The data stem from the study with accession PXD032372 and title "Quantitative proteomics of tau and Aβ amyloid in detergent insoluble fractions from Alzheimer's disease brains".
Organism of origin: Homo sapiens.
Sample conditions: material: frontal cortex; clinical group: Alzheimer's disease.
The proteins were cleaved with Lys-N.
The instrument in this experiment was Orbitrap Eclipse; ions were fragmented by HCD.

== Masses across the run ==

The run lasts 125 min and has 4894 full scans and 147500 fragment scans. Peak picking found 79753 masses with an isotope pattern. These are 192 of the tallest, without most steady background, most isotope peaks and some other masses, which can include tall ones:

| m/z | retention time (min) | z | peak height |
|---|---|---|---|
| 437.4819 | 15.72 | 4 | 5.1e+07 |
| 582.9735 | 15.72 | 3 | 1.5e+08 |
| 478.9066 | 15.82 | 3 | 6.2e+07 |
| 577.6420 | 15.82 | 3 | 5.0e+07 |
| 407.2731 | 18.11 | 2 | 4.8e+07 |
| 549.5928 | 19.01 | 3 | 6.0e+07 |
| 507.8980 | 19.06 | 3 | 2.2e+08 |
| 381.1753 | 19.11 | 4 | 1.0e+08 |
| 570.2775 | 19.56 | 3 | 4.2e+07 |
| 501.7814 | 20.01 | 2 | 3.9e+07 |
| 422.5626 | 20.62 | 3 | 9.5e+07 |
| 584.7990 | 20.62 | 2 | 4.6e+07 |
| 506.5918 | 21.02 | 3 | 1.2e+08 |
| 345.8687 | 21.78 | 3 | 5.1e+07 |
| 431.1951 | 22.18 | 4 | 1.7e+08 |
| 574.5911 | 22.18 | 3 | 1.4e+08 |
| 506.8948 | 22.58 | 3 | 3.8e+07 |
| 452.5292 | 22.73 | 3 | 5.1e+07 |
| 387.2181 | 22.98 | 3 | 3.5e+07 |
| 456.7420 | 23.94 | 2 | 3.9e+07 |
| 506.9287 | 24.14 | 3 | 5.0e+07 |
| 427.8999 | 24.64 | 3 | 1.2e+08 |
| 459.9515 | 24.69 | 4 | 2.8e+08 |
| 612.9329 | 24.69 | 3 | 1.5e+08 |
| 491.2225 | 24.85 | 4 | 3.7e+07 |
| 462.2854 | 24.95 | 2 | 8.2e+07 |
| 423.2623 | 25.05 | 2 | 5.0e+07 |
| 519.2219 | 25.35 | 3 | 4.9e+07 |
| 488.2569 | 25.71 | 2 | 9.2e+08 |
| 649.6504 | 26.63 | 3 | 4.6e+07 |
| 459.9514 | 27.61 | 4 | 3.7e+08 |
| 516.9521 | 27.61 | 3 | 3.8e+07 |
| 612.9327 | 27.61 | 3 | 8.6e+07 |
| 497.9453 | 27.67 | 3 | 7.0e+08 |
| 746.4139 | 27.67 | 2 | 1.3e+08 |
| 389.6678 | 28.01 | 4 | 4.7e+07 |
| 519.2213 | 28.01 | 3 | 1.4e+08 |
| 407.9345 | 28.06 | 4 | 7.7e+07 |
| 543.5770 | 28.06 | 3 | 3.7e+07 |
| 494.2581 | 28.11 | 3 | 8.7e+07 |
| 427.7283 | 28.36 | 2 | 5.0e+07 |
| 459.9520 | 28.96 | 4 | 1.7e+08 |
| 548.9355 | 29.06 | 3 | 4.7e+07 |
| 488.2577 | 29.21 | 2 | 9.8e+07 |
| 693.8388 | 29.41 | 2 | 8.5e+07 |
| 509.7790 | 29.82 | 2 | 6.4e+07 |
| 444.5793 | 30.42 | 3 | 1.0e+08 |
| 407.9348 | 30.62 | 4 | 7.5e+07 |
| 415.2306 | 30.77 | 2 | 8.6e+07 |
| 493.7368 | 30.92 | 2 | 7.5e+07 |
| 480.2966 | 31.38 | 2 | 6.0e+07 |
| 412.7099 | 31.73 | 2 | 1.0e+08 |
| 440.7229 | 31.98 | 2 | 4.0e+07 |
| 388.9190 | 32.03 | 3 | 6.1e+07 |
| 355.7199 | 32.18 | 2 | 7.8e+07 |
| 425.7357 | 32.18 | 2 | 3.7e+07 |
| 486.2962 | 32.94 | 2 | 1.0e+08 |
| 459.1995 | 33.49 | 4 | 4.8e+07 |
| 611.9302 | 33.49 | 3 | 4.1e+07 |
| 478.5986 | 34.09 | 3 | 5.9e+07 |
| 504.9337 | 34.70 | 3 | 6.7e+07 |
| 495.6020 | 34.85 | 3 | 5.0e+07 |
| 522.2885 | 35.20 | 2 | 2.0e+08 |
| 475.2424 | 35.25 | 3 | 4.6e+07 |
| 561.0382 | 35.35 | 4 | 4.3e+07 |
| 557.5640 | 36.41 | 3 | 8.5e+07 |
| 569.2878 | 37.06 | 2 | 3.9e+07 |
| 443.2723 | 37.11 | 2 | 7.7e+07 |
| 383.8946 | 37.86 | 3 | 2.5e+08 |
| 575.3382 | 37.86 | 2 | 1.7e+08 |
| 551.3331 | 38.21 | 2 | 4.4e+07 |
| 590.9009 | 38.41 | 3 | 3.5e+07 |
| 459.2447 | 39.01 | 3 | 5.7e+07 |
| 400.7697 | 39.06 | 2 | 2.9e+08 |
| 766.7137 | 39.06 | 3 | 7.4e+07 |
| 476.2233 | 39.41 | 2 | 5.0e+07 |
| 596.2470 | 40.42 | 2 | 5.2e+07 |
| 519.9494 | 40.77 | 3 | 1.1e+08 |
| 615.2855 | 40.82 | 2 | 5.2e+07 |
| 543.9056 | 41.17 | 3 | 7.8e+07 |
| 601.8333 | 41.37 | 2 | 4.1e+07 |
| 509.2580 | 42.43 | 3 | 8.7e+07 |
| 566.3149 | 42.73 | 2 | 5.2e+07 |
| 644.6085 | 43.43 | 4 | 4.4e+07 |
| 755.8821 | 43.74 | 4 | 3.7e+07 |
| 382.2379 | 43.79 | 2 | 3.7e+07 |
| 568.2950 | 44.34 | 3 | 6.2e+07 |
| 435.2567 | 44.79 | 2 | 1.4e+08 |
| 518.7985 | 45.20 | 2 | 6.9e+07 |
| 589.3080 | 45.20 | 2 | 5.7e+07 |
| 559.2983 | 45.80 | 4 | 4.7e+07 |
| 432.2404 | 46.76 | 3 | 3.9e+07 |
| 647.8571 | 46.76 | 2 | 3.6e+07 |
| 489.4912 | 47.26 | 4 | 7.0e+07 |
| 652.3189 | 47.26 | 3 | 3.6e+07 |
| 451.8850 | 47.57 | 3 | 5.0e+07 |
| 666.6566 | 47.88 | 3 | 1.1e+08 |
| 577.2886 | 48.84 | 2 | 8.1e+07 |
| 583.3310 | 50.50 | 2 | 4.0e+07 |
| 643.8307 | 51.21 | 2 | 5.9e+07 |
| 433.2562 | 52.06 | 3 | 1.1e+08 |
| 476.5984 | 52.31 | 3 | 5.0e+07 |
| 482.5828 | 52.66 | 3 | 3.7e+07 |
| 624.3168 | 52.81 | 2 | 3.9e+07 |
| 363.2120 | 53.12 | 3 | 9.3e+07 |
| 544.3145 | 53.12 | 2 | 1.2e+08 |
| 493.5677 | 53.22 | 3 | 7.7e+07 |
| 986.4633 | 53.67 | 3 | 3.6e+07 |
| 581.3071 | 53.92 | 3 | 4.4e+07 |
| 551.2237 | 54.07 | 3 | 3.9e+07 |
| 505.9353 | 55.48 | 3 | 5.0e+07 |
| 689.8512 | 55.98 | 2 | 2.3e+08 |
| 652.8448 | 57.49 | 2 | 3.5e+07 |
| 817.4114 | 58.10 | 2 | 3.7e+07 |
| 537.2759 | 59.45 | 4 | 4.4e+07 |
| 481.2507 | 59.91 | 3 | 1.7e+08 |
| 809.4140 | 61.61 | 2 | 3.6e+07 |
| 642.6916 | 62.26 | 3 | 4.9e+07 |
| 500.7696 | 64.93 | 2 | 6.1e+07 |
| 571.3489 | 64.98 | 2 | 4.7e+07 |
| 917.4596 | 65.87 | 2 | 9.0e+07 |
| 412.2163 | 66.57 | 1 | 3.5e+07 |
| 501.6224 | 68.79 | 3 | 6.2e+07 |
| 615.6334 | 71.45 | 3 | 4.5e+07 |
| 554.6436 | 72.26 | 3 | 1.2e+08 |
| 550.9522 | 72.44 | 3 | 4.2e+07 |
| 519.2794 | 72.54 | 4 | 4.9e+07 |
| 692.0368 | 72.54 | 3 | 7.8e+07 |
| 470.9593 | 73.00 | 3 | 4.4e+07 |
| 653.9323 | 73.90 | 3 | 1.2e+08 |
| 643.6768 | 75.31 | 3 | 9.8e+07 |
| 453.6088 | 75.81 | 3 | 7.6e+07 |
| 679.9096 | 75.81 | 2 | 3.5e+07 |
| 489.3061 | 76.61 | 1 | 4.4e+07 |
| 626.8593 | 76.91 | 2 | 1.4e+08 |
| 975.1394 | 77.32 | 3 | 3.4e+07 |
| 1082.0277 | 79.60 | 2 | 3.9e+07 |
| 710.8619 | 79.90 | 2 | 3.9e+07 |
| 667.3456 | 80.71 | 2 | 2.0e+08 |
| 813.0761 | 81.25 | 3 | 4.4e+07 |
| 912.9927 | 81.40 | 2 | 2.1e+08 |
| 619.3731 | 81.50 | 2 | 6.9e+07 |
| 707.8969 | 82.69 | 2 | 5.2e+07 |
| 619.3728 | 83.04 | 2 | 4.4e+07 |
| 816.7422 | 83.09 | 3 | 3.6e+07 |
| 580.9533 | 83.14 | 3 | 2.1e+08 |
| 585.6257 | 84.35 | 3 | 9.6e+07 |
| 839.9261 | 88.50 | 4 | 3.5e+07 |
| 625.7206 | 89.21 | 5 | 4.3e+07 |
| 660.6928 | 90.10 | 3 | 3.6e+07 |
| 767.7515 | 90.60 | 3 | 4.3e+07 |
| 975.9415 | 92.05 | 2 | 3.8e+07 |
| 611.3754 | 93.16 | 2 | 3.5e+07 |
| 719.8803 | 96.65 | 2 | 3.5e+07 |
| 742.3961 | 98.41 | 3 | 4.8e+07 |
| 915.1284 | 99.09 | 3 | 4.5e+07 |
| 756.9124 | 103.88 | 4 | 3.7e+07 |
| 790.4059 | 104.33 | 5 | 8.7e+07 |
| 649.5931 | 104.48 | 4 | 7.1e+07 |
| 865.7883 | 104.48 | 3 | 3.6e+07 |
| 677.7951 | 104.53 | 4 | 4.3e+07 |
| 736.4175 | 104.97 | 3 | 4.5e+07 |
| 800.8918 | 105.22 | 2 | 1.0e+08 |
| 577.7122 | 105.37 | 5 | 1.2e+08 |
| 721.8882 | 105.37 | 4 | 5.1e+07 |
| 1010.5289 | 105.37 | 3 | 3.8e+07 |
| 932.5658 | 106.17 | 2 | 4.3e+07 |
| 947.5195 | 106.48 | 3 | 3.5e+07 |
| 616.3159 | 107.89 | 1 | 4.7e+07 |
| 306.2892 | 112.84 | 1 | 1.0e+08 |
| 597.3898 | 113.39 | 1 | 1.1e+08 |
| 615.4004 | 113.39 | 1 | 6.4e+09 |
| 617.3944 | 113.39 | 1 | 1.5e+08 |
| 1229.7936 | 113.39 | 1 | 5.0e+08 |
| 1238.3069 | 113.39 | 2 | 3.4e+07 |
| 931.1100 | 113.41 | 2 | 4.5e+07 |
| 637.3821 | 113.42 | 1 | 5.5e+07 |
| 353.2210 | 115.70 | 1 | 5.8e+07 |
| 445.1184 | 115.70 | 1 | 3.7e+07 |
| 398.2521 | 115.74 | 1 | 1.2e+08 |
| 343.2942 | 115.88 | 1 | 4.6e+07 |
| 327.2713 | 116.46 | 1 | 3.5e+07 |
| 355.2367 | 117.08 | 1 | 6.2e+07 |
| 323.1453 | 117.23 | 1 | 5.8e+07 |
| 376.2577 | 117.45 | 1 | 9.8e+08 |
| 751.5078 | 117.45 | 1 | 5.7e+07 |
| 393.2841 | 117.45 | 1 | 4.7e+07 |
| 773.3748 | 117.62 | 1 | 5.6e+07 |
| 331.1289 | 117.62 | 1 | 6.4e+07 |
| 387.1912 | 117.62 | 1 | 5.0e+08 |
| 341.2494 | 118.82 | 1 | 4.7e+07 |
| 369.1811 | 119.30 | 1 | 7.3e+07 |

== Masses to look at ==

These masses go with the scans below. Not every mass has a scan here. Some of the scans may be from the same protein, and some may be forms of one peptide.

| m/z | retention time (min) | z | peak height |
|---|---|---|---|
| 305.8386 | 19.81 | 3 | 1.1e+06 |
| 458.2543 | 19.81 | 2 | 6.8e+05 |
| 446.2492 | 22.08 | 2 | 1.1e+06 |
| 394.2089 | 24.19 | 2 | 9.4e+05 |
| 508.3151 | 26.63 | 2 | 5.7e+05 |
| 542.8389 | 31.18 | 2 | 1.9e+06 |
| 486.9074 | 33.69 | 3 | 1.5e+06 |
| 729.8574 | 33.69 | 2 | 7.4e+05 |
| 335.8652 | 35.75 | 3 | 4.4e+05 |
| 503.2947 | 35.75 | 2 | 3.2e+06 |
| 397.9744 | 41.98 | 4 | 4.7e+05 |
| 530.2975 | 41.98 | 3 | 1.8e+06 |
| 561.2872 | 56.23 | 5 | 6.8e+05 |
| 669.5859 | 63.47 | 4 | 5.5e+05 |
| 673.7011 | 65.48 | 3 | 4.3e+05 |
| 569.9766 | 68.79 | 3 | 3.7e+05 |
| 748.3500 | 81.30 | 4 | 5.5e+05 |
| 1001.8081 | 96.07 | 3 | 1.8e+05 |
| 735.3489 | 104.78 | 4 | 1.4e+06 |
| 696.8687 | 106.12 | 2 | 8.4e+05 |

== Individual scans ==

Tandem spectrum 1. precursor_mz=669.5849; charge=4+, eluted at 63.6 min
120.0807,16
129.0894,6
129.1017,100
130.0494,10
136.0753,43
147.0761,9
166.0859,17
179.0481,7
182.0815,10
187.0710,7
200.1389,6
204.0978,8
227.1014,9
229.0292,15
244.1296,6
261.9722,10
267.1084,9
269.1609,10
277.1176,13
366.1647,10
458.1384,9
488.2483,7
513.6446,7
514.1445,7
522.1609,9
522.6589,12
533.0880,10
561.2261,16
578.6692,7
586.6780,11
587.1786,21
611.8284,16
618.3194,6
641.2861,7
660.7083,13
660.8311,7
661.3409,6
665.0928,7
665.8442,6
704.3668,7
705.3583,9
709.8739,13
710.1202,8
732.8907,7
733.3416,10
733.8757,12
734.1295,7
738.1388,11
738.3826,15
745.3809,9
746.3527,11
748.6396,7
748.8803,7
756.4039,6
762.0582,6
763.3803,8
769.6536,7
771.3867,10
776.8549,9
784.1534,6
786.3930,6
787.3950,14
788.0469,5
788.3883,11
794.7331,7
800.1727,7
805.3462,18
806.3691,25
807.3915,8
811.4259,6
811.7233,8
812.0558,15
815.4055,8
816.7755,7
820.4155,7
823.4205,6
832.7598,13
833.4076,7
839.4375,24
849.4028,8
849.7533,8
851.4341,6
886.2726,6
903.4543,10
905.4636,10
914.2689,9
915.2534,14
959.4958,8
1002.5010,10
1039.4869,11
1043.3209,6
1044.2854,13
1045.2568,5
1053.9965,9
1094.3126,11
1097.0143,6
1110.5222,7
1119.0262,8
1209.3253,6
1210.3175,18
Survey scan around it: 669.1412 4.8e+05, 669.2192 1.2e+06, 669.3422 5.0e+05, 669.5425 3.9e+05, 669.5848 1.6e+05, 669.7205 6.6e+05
Peaks accounted for: imm(F) = 120.0807; imm(Y) = 136.0753; y2 = 269.1609; b8++ = 488.2483; y12++ = 611.8284; y13-NH3++ = 660.8311; b14-H2O++ = 746.3527; y15++ = 786.3930; y8 = 811.4259; y23+++ = 811.7233; y23+++ isotope = 812.0558; y24+++ = 849.4028; b20++ = 1053.9965; b21++ = 1110.5222
Assignment: KIFRDGEEAGAYDGPRTADGIVSHL via the M+1 peak
Confidence in the match: strong, 90%
From: Protein disulfide-isomerase A3 (PDIA3, P30101)

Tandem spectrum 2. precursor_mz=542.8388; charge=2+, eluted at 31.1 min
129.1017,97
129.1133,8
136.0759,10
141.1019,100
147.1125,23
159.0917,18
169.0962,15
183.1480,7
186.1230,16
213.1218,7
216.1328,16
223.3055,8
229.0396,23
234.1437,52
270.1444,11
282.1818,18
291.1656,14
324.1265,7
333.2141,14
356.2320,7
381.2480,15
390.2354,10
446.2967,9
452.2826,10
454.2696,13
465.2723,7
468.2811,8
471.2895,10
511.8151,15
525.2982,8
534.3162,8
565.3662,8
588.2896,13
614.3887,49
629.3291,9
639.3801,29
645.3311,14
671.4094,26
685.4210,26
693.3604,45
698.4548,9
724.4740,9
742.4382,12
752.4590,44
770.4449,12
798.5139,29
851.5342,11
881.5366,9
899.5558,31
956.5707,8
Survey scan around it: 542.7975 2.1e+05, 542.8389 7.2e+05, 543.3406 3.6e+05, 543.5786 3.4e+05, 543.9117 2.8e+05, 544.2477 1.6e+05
Peaks accounted for: b2-NH3 = 169.0962; b2 = 186.1230; y2-H2O = 216.1328; y2 = 234.1437; y3 = 333.2141; y4 = 446.2967; p-NH3++ = 534.3162; b6 = 639.3801; a7 = 724.4740; b7 = 752.4590; b8 = 851.5342; y8-H2O = 881.5366; y8 = 899.5558; y9 = 956.5707
Assignment: KGPKLDLVKS
Confidence in the match: weak, 40%
Other candidates: KGPKLDLKVS, very weak, 35%
The order of two neighbouring residues is in doubt.

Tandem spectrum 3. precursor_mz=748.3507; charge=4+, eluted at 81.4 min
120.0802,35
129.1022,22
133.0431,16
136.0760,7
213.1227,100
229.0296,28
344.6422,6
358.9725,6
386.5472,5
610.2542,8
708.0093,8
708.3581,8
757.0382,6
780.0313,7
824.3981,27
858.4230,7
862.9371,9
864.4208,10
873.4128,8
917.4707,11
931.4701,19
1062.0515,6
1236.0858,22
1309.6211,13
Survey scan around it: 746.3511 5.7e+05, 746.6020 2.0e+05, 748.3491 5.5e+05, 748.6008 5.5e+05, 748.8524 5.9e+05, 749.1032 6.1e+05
Peaks accounted for: imm(F) = 120.0802; imm(C(cam)) = 133.0431; imm(Y) = 136.0760; y2 = 213.1227; b18+++ = 708.0093; b19+++ = 757.0382; b21+++ = 824.3981; b15++ = 862.9371; b22+++ = 873.4128; b16++ = 931.4701; b21++ = 1236.0858; b22++ = 1309.6211
Assignment: KC(+57.02)NPVQRISAEEALQHPYFSDFC(+57.02)PP
Confidence in the match: strong, 90%
From: Cyclin-dependent kinase 5 (CDK5, Q00535)

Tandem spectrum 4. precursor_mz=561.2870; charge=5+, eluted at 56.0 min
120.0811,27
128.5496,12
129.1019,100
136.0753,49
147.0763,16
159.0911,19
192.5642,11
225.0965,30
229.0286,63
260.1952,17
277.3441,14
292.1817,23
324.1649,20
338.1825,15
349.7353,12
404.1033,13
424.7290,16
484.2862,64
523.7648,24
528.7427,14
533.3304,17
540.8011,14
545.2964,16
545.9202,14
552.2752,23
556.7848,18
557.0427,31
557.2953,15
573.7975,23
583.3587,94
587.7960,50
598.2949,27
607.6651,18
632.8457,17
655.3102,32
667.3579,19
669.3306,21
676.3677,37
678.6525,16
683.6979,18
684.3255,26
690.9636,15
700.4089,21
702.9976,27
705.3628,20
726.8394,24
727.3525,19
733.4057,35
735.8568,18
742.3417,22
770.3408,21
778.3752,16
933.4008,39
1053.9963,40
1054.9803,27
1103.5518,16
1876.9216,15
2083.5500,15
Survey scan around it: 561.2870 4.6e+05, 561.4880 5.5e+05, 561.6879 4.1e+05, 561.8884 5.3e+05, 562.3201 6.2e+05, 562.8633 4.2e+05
Peaks accounted for: imm(F) = 120.0811; y1-H2O = 129.1019; imm(Y) = 136.0753; y2 = 260.1952; y5++ = 292.1817; int. VSH = 324.1649; int. SHL = 338.1825; y4 = 484.2862; b9++ = 523.7648; b10++ = 552.2752; y5 = 583.3587; b11++ = 587.7960; int. PRTADG = 598.2949; y13-NH3++ = 667.3579; b12++ = 669.3306; b20+++ = 702.9976; b13++ = 726.8394; y14++ = 733.4057; b20++ = 1053.9963; b10 = 1103.5518
Assignment: KIFRDGEEAGAYDGPRTADGIVSHLK
Confidence in the match: strong, 90%
From: Protein disulfide-isomerase A3 (PDIA3, P30101)

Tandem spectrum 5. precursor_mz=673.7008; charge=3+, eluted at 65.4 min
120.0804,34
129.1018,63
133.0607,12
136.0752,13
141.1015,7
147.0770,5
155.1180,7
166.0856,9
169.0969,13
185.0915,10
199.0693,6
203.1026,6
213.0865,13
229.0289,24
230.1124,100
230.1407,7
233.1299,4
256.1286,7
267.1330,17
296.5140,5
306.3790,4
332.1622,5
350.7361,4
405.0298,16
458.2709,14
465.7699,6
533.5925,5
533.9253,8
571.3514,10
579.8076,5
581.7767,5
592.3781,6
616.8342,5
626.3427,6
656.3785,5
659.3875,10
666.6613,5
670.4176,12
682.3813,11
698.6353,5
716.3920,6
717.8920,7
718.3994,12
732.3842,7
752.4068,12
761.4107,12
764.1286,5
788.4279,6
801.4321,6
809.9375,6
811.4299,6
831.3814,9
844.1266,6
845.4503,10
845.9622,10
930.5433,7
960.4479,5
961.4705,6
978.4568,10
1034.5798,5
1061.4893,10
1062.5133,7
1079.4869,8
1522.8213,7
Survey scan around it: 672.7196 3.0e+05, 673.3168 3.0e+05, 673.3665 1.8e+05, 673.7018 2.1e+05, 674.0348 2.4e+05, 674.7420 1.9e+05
Peaks accounted for: y1 = 133.0607; imm(Y) = 136.0752; y2-NH3 = 213.0865; y2 = 230.1124; int. ASP = 256.1286; b11-H2O++ = 616.8342; b12++ = 682.3813; b13++ = 717.8920; b13++ isotope = 718.3994; b6-NH3 = 732.3842; b14-H2O++ = 752.4068; b14++ = 761.4107; b15-NH3++ = 801.4321; b15++ = 809.9375; b16++ = 845.4503; b9 = 1034.5798
Assignment: KSIYTRSVVESIASPAVPN via the M+1 peak
Confidence in the match: strong, 90%
From: Serine/threonine-protein kinase PAK 3 (PAK3, O75914)

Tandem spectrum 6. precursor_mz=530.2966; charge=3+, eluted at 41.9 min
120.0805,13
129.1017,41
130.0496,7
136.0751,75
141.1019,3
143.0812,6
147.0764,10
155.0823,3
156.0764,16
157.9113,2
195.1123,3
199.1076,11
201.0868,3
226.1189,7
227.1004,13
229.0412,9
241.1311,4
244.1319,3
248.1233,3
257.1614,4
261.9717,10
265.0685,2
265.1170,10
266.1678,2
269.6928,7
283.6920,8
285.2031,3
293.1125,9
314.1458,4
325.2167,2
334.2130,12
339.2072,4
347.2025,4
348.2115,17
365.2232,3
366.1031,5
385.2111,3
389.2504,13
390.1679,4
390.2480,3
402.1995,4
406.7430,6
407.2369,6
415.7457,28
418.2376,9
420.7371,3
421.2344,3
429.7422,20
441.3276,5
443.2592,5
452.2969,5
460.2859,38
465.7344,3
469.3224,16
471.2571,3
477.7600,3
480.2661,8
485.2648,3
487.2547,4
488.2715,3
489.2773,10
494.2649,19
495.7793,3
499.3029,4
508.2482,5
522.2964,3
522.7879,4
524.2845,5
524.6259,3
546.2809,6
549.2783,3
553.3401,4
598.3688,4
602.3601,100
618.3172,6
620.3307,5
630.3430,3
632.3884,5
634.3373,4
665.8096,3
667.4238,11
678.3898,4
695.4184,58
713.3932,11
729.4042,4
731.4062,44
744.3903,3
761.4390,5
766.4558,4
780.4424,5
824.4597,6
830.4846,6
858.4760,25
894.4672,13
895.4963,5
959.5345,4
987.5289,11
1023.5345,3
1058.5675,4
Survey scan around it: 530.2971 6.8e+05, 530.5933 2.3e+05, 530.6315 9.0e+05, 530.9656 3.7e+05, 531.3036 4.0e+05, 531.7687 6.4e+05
Peaks accounted for: imm(Y) = 136.0751; int. AA = 143.0812; int. PE-CO = 199.1076; int. EA = 201.0868; int. PE = 227.1004; y5-H2O++ = 257.1614; int. EY-CO = 265.1170; y5++ = 266.1678; b5++ = 283.6920; b2 = 285.2031; int. EY = 293.1125; b6-H2O++ = 339.2072; b6++ = 348.2115; y3 = 389.2504; int. PEY = 390.1679; b7-H2O++ = 420.7371; b7-NH3++ = 421.2344; b7++ = 429.7422; a4 = 441.3276; y4-NH3 = 443.2592; b4-NH3 = 452.2969; y4 = 460.2859; b4 = 469.3224; b8-H2O++ = 485.2648; b8++ = 494.2649; p-H2O+++ = 524.2845; p-NH3+++ = 524.6259; y6 = 602.3601; a6 = 667.4238; b6-NH3 = 678.3898; b6 = 695.4184; y7-H2O = 713.3932; b13++ = 729.4042; y7 = 731.4062; a7 = 830.4846; b7 = 858.4760; y8 = 894.4672; a8 = 959.5345; b8 = 987.5289; b9 = 1058.5675
Assignment: KRLAPEYEAAATRL
Confidence in the match: very strong, 99%
From: Protein disulfide-isomerase A3 (PDIA3, P30101)

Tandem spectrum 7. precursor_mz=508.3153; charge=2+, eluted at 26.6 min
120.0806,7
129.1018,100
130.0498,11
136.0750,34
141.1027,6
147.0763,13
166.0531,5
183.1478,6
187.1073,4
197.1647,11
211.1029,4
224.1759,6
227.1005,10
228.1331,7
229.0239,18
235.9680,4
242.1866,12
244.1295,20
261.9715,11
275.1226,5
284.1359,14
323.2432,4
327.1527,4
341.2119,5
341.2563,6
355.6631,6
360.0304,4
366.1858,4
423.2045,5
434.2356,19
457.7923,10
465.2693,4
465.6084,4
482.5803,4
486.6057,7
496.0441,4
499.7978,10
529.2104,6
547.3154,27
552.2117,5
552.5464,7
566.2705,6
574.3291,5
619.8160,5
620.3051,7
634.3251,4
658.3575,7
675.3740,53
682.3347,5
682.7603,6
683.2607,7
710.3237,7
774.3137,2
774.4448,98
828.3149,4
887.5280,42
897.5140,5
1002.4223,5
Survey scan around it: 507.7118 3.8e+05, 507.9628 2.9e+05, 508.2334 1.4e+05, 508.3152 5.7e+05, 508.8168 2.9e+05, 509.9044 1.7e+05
Peaks accounted for: b2-H2O = 224.1759; b2 = 242.1866; b3-H2O = 323.2432; b3 = 341.2563; y4 = 434.2356; p-NH3++ = 499.7978; y5 = 547.3154; y6-NH3 = 658.3575; y6 = 675.3740; y7 = 774.4448; y8 = 887.5280
Assignment: KLVQIASRT
Confidence in the match: very strong, 99%
From: Heterogeneous nuclear ribonucleoprotein U-like protein 2 (HNRNPUL2, Q1KMD3)

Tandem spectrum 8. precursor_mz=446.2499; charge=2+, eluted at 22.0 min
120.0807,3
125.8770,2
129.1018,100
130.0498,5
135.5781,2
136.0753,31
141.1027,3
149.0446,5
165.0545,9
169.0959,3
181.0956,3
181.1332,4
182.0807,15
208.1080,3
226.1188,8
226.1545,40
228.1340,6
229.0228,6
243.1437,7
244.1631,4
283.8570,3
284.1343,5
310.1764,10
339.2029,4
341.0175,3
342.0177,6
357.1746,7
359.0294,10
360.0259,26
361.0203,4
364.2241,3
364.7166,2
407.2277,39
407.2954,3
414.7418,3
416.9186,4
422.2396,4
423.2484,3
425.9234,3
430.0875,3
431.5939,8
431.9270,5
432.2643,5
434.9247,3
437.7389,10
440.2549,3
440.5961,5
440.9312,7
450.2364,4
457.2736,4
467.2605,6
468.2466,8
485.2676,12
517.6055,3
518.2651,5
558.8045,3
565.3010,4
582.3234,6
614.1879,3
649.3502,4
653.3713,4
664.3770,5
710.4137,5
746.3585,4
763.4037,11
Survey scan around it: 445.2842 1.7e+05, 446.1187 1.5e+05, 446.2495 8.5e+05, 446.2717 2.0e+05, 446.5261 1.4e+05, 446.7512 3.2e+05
Peaks accounted for: imm(Y) = 136.0753; y1 = 182.0807; b2-NH3 = 226.1188; b2 = 243.1437; y2 = 310.1764; b3-NH3 = 339.2029; int. NLE = 357.1746; y3 = 407.2277; p-NH3++ = 437.7389; a4 = 457.2736; b4-H2O = 467.2605; b4-NH3 = 468.2466; b4 = 485.2676; y4-H2O = 518.2651; b5-NH3 = 565.3010; b5 = 582.3234; y5 = 649.3502; b6 = 710.4137; y6-NH3 = 746.3585; y6 = 763.4037
Assignment: KNLEPKY
Confidence in the match: very strong, 99%
From: Protein disulfide-isomerase A3 (PDIA3, P30101)

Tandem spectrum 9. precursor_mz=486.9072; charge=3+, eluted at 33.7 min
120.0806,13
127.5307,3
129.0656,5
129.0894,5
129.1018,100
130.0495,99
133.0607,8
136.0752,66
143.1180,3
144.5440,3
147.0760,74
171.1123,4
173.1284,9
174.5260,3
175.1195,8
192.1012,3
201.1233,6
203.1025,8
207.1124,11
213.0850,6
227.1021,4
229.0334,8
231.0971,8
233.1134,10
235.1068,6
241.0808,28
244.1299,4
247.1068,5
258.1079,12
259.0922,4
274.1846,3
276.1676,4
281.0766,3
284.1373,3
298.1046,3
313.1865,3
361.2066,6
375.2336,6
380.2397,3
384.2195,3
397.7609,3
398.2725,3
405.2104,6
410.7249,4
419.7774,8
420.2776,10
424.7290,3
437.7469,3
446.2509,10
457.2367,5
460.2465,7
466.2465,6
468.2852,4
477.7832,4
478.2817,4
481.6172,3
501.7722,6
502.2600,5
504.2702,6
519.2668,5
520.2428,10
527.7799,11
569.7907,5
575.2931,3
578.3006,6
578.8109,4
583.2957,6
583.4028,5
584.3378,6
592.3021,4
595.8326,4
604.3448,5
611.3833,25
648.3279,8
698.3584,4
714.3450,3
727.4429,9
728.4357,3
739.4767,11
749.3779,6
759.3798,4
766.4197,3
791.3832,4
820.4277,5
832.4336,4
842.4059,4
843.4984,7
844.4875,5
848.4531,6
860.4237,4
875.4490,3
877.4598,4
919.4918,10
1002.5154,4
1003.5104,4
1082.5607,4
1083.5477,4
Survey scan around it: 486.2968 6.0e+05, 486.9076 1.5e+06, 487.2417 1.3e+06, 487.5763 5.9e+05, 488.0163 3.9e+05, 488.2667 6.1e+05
Peaks accounted for: imm(F) = 120.0806; y1-H2O = 129.0656; y1-NH3 = 130.0495; imm(Y) = 136.0752; y1 = 147.0760; y2-H2O = 258.1079; y2-NH3 = 259.0922; b2 = 276.1676; b3 = 405.2104; b7++ = 424.7290; b8++ = 460.2465; b4 = 520.2428; b10-H2O++ = 583.2957; b10++ = 592.3021; b5 = 648.3279; b6 = 749.3779; b7 = 848.4531; b8 = 919.4918; b9 = 1082.5607
Assignment: KFEDKTVAYTEQ
Confidence in the match: very strong, 99%
From: Protein disulfide-isomerase A3 (PDIA3, P30101)

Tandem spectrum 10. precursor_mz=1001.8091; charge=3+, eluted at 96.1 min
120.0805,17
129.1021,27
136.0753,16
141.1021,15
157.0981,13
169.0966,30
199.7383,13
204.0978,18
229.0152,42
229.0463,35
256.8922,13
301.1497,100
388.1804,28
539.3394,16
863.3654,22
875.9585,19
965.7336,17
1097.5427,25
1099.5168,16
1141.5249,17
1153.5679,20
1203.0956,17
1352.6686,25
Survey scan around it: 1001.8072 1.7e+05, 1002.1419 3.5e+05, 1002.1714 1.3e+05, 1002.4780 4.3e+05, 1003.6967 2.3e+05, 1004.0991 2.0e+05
Peaks accounted for: imm(F) = 120.0805; imm(Y) = 136.0753; int. PA-CO = 141.1021; int. PA = 169.0966; y2 = 204.0978; y3 = 301.1497; y4 = 388.1804; b8 = 863.3654; b21++ = 1153.5679; y12-NH3 = 1352.6686
Assignment: KM(+15.99)DATANDVPSPYEVRGFPTIYFSPAN
Confidence in the match: weak, 60%
From: Protein disulfide-isomerase A3 (PDIA3, P30101), if the peptide is right

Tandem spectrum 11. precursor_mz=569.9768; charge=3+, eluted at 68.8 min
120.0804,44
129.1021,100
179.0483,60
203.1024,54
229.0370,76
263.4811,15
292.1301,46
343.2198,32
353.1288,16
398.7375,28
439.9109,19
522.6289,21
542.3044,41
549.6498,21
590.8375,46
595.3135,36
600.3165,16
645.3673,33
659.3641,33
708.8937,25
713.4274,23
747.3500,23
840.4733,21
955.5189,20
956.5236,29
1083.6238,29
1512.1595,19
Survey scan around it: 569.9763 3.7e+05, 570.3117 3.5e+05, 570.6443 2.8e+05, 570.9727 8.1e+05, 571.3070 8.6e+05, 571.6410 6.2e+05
Peaks accounted for: y1 = 179.0483; y2 = 292.1301; b10++ = 542.3044; b11++ = 590.8375; b12++ = 659.3641; b13++ = 708.8937; b10 = 1083.6238
Assignment: KDSLADRALLPHVLC(+57.02)
Confidence in the match: strong, 90%
From: Heterogeneous nuclear ribonucleoprotein U-like protein 2 (HNRNPUL2, Q1KMD3)

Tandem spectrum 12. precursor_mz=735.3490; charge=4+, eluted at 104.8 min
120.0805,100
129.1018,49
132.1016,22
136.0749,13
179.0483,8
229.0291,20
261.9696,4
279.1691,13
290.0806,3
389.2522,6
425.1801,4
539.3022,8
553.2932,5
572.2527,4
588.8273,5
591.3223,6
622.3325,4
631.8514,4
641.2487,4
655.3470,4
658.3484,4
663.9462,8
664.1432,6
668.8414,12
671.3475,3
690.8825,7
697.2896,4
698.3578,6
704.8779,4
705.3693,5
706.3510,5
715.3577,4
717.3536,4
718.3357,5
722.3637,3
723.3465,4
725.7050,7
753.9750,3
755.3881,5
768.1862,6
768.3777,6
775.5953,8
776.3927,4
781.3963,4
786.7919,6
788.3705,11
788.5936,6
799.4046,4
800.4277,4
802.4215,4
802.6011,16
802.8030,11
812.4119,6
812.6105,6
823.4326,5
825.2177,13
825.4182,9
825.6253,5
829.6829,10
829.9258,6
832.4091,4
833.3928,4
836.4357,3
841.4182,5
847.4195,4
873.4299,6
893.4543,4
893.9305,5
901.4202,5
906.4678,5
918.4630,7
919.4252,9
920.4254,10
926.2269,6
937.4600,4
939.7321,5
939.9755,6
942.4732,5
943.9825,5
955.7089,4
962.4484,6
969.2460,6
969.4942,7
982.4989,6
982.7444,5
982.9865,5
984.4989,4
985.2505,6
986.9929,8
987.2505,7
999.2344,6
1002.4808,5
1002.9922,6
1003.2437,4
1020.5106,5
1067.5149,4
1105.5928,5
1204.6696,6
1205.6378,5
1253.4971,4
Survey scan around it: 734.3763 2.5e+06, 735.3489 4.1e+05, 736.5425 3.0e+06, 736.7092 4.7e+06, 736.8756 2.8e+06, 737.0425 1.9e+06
Peaks accounted for: imm(F) = 120.0805; y1 = 132.1016; y2 = 279.1691; b3 = 389.2522; int. SEAH = 425.1801; b10++ = 553.2932; b5 = 591.3223; b12-H2O++ = 622.3325; b13++ = 704.8779; b16++ = 893.4543; y8-H2O = 901.4202; y8 = 919.4252; y8 isotope = 920.4254; b10 = 1105.5928; b11 = 1204.6696
Assignment: KFISDKDASIVGFFDDSFSEAHSEFL
Confidence in the match: strong, 90%
From: Protein disulfide-isomerase A3 (PDIA3, P30101)

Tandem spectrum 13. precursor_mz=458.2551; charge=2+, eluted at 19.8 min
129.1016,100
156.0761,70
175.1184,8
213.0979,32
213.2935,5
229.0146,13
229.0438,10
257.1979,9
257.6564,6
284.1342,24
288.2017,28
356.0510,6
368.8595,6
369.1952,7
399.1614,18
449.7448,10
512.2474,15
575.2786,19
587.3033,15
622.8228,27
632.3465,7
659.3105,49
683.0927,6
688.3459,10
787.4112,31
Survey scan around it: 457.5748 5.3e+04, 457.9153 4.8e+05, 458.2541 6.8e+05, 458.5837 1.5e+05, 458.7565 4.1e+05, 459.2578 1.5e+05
Peaks accounted for: y1 = 156.0761; y2 = 213.0979; b2 = 257.1979; y3 = 284.1342; y4 = 399.1614; p-NH3++ = 449.7448; y5 = 512.2474; y6 = 659.3105; y7 = 787.4112
Assignment: KKFLDAGH
Confidence in the match: very strong, 99%
From: Protein disulfide-isomerase A3 (PDIA3, P30101)

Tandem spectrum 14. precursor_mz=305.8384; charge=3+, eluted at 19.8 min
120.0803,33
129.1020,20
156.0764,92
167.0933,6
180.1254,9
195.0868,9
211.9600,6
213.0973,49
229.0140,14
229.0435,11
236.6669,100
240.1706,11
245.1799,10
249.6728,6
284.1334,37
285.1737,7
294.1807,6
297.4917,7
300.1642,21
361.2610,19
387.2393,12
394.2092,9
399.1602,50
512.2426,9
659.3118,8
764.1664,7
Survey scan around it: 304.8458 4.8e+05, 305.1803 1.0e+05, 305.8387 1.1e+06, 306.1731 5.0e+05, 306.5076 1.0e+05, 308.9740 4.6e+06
The same neutral mass as scan 13, in a different charge state and at about the same time. The peaks in common include scan 13's y1, y2, y3, y4, y5 and y6.
Peaks accounted for: imm(F) = 120.0803; b2++ = 129.1020; y1 = 156.0764; y2-H2O = 195.0868; y2 = 213.0973; b2-NH3 = 240.1706; y3 = 284.1334; p-NH3+++ = 300.1642; b3-NH3 = 387.2393; y7++ = 394.2092; y4 = 399.1602; y5 = 512.2426; y6 = 659.3118
Assignment: KKFLDAGH
Confidence in the match: very strong, 99%
From: Protein disulfide-isomerase A3 (PDIA3, P30101)

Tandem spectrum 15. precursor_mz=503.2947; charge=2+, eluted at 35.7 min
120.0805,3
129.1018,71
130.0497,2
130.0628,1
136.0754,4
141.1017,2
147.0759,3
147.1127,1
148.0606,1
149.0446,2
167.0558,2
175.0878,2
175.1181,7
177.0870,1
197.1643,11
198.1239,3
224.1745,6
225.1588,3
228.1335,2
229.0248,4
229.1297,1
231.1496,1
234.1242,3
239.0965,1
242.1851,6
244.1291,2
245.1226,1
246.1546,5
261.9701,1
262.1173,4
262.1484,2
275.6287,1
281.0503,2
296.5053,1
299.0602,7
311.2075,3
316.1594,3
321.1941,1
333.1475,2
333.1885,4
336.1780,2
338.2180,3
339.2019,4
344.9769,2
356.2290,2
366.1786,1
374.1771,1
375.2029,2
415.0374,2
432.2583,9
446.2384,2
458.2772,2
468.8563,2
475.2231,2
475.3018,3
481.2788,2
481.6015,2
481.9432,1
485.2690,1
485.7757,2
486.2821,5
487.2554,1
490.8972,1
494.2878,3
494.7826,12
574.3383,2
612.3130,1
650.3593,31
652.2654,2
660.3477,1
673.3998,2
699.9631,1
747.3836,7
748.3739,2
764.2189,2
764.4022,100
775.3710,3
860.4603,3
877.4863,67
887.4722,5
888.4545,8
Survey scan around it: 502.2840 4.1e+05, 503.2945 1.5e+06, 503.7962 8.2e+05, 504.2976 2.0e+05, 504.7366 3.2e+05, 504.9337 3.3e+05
Peaks accounted for: imm(F) = 120.0805; y1 = 175.1181; b2-H2O = 224.1745; b2-NH3 = 225.1588; int. LN = 228.1335; int. NF-CO = 234.1242; b2 = 242.1851; y2-NH3 = 245.1226; int. NF = 262.1173; y2 = 262.1484; y3-NH3 = 316.1594; y3 = 333.1885; b3-H2O = 338.2180; b3-NH3 = 339.2019; b3 = 356.2290; int. LNF = 375.2029; y4 = 432.2583; int. LNFA = 446.2384; p-H2O++ = 494.2878; p-NH3++ = 494.7826; b5 = 574.3383; y6 = 650.3593; b6 = 673.3998; y7-NH3 = 747.3836; y7 = 764.4022; y8-NH3 = 860.4603; y8 = 877.4863
Assignment: KLNFAVASR
Confidence in the match: very strong, 99%
From: Protein disulfide-isomerase A3 (PDIA3, P30101)

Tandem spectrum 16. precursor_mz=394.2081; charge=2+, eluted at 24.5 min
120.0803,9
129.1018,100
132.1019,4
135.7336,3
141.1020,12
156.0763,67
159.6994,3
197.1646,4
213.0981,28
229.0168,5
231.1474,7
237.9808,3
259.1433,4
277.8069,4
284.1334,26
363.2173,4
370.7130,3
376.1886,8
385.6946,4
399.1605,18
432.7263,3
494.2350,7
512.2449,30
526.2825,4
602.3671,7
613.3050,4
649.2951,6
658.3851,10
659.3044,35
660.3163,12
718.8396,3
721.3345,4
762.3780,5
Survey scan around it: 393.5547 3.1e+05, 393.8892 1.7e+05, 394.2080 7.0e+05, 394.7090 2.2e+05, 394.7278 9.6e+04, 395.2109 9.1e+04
Compared with scan 14, this peptide measures about 128.09 Da lighter. Shared peaks include that scan's y1, y2, y3, y4, y5 and y6.
Peaks accounted for: imm(F) = 120.0803; y1 = 156.0763; y2 = 213.0981; b2-NH3 = 259.1433; y3 = 284.1334; p-NH3++ = 385.6946; y4 = 399.1605; y5-H2O = 494.2350; y5 = 512.2449; y6 = 659.3044
Assignment: KFLDAGH
Confidence in the match: very strong, 99%
From: Protein disulfide-isomerase A3 (PDIA3, P30101)

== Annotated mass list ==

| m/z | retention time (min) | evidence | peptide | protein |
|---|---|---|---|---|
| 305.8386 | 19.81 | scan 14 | KKFLDAGH | PDIA3 |
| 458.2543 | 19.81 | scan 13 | KKFLDAGH | PDIA3 |
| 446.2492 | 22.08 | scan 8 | KNLEPKY | PDIA3 |
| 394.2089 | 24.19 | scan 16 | KFLDAGH | PDIA3 |
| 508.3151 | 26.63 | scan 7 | KLVQIASRT | HNRNPUL2 |
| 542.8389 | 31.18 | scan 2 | KGPKLDLVKS (only a guess) | - |
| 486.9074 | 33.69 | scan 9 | KFEDKTVAYTEQ | PDIA3 |
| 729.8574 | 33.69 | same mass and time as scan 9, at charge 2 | KFEDKTVAYTEQ | PDIA3 |
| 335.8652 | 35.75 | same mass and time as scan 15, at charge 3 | KLNFAVASR | PDIA3 |
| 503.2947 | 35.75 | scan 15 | KLNFAVASR | PDIA3 |
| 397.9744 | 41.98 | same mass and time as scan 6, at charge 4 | KRLAPEYEAAATRL | PDIA3 |
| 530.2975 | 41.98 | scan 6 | KRLAPEYEAAATRL | PDIA3 |
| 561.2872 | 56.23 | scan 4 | KIFRDGEEAGAYDGPRTADGIVSHLK | PDIA3 |
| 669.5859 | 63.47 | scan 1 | KIFRDGEEAGAYDGPRTADGIVSHL via the M+1 peak | PDIA3 |
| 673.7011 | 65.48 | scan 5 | KSIYTRSVVESIASPAVPN via the M+1 peak | PAK3 |
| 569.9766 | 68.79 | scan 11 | KDSLADRALLPHVLC(+57.02) | HNRNPUL2 |
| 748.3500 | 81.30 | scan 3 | KC(+57.02)NPVQRISAEEALQHPYFSDFC(+57.02)PP | CDK5 |
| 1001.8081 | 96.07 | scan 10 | KM(+15.99)DATANDVPSPYEVRGFPTIYFSPAN (uncertain) | PDIA3, if the peptide is right |
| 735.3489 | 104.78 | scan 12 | KFISDKDASIVGFFDDSFSEAHSEFL | PDIA3 |
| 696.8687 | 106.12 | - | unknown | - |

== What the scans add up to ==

- Scans 1, 4, 6, 8, 9, 12, 13, 14, 15 and 16: 9 peptides of Protein disulfide-isomerase A3 (PDIA3, P30101). These scans cover residues 61-74, 104-129, 147-172, 214-225, 288-304 and 410-416 of its 505 residues. Scan 10 may belong here too.
- Scans 7 and 11: 2 peptides of Heterogeneous nuclear ribonucleoprotein U-like protein 2 (HNRNPUL2, Q1KMD3). These scans cover residues 391-405 and 521-529 of its 747 residues.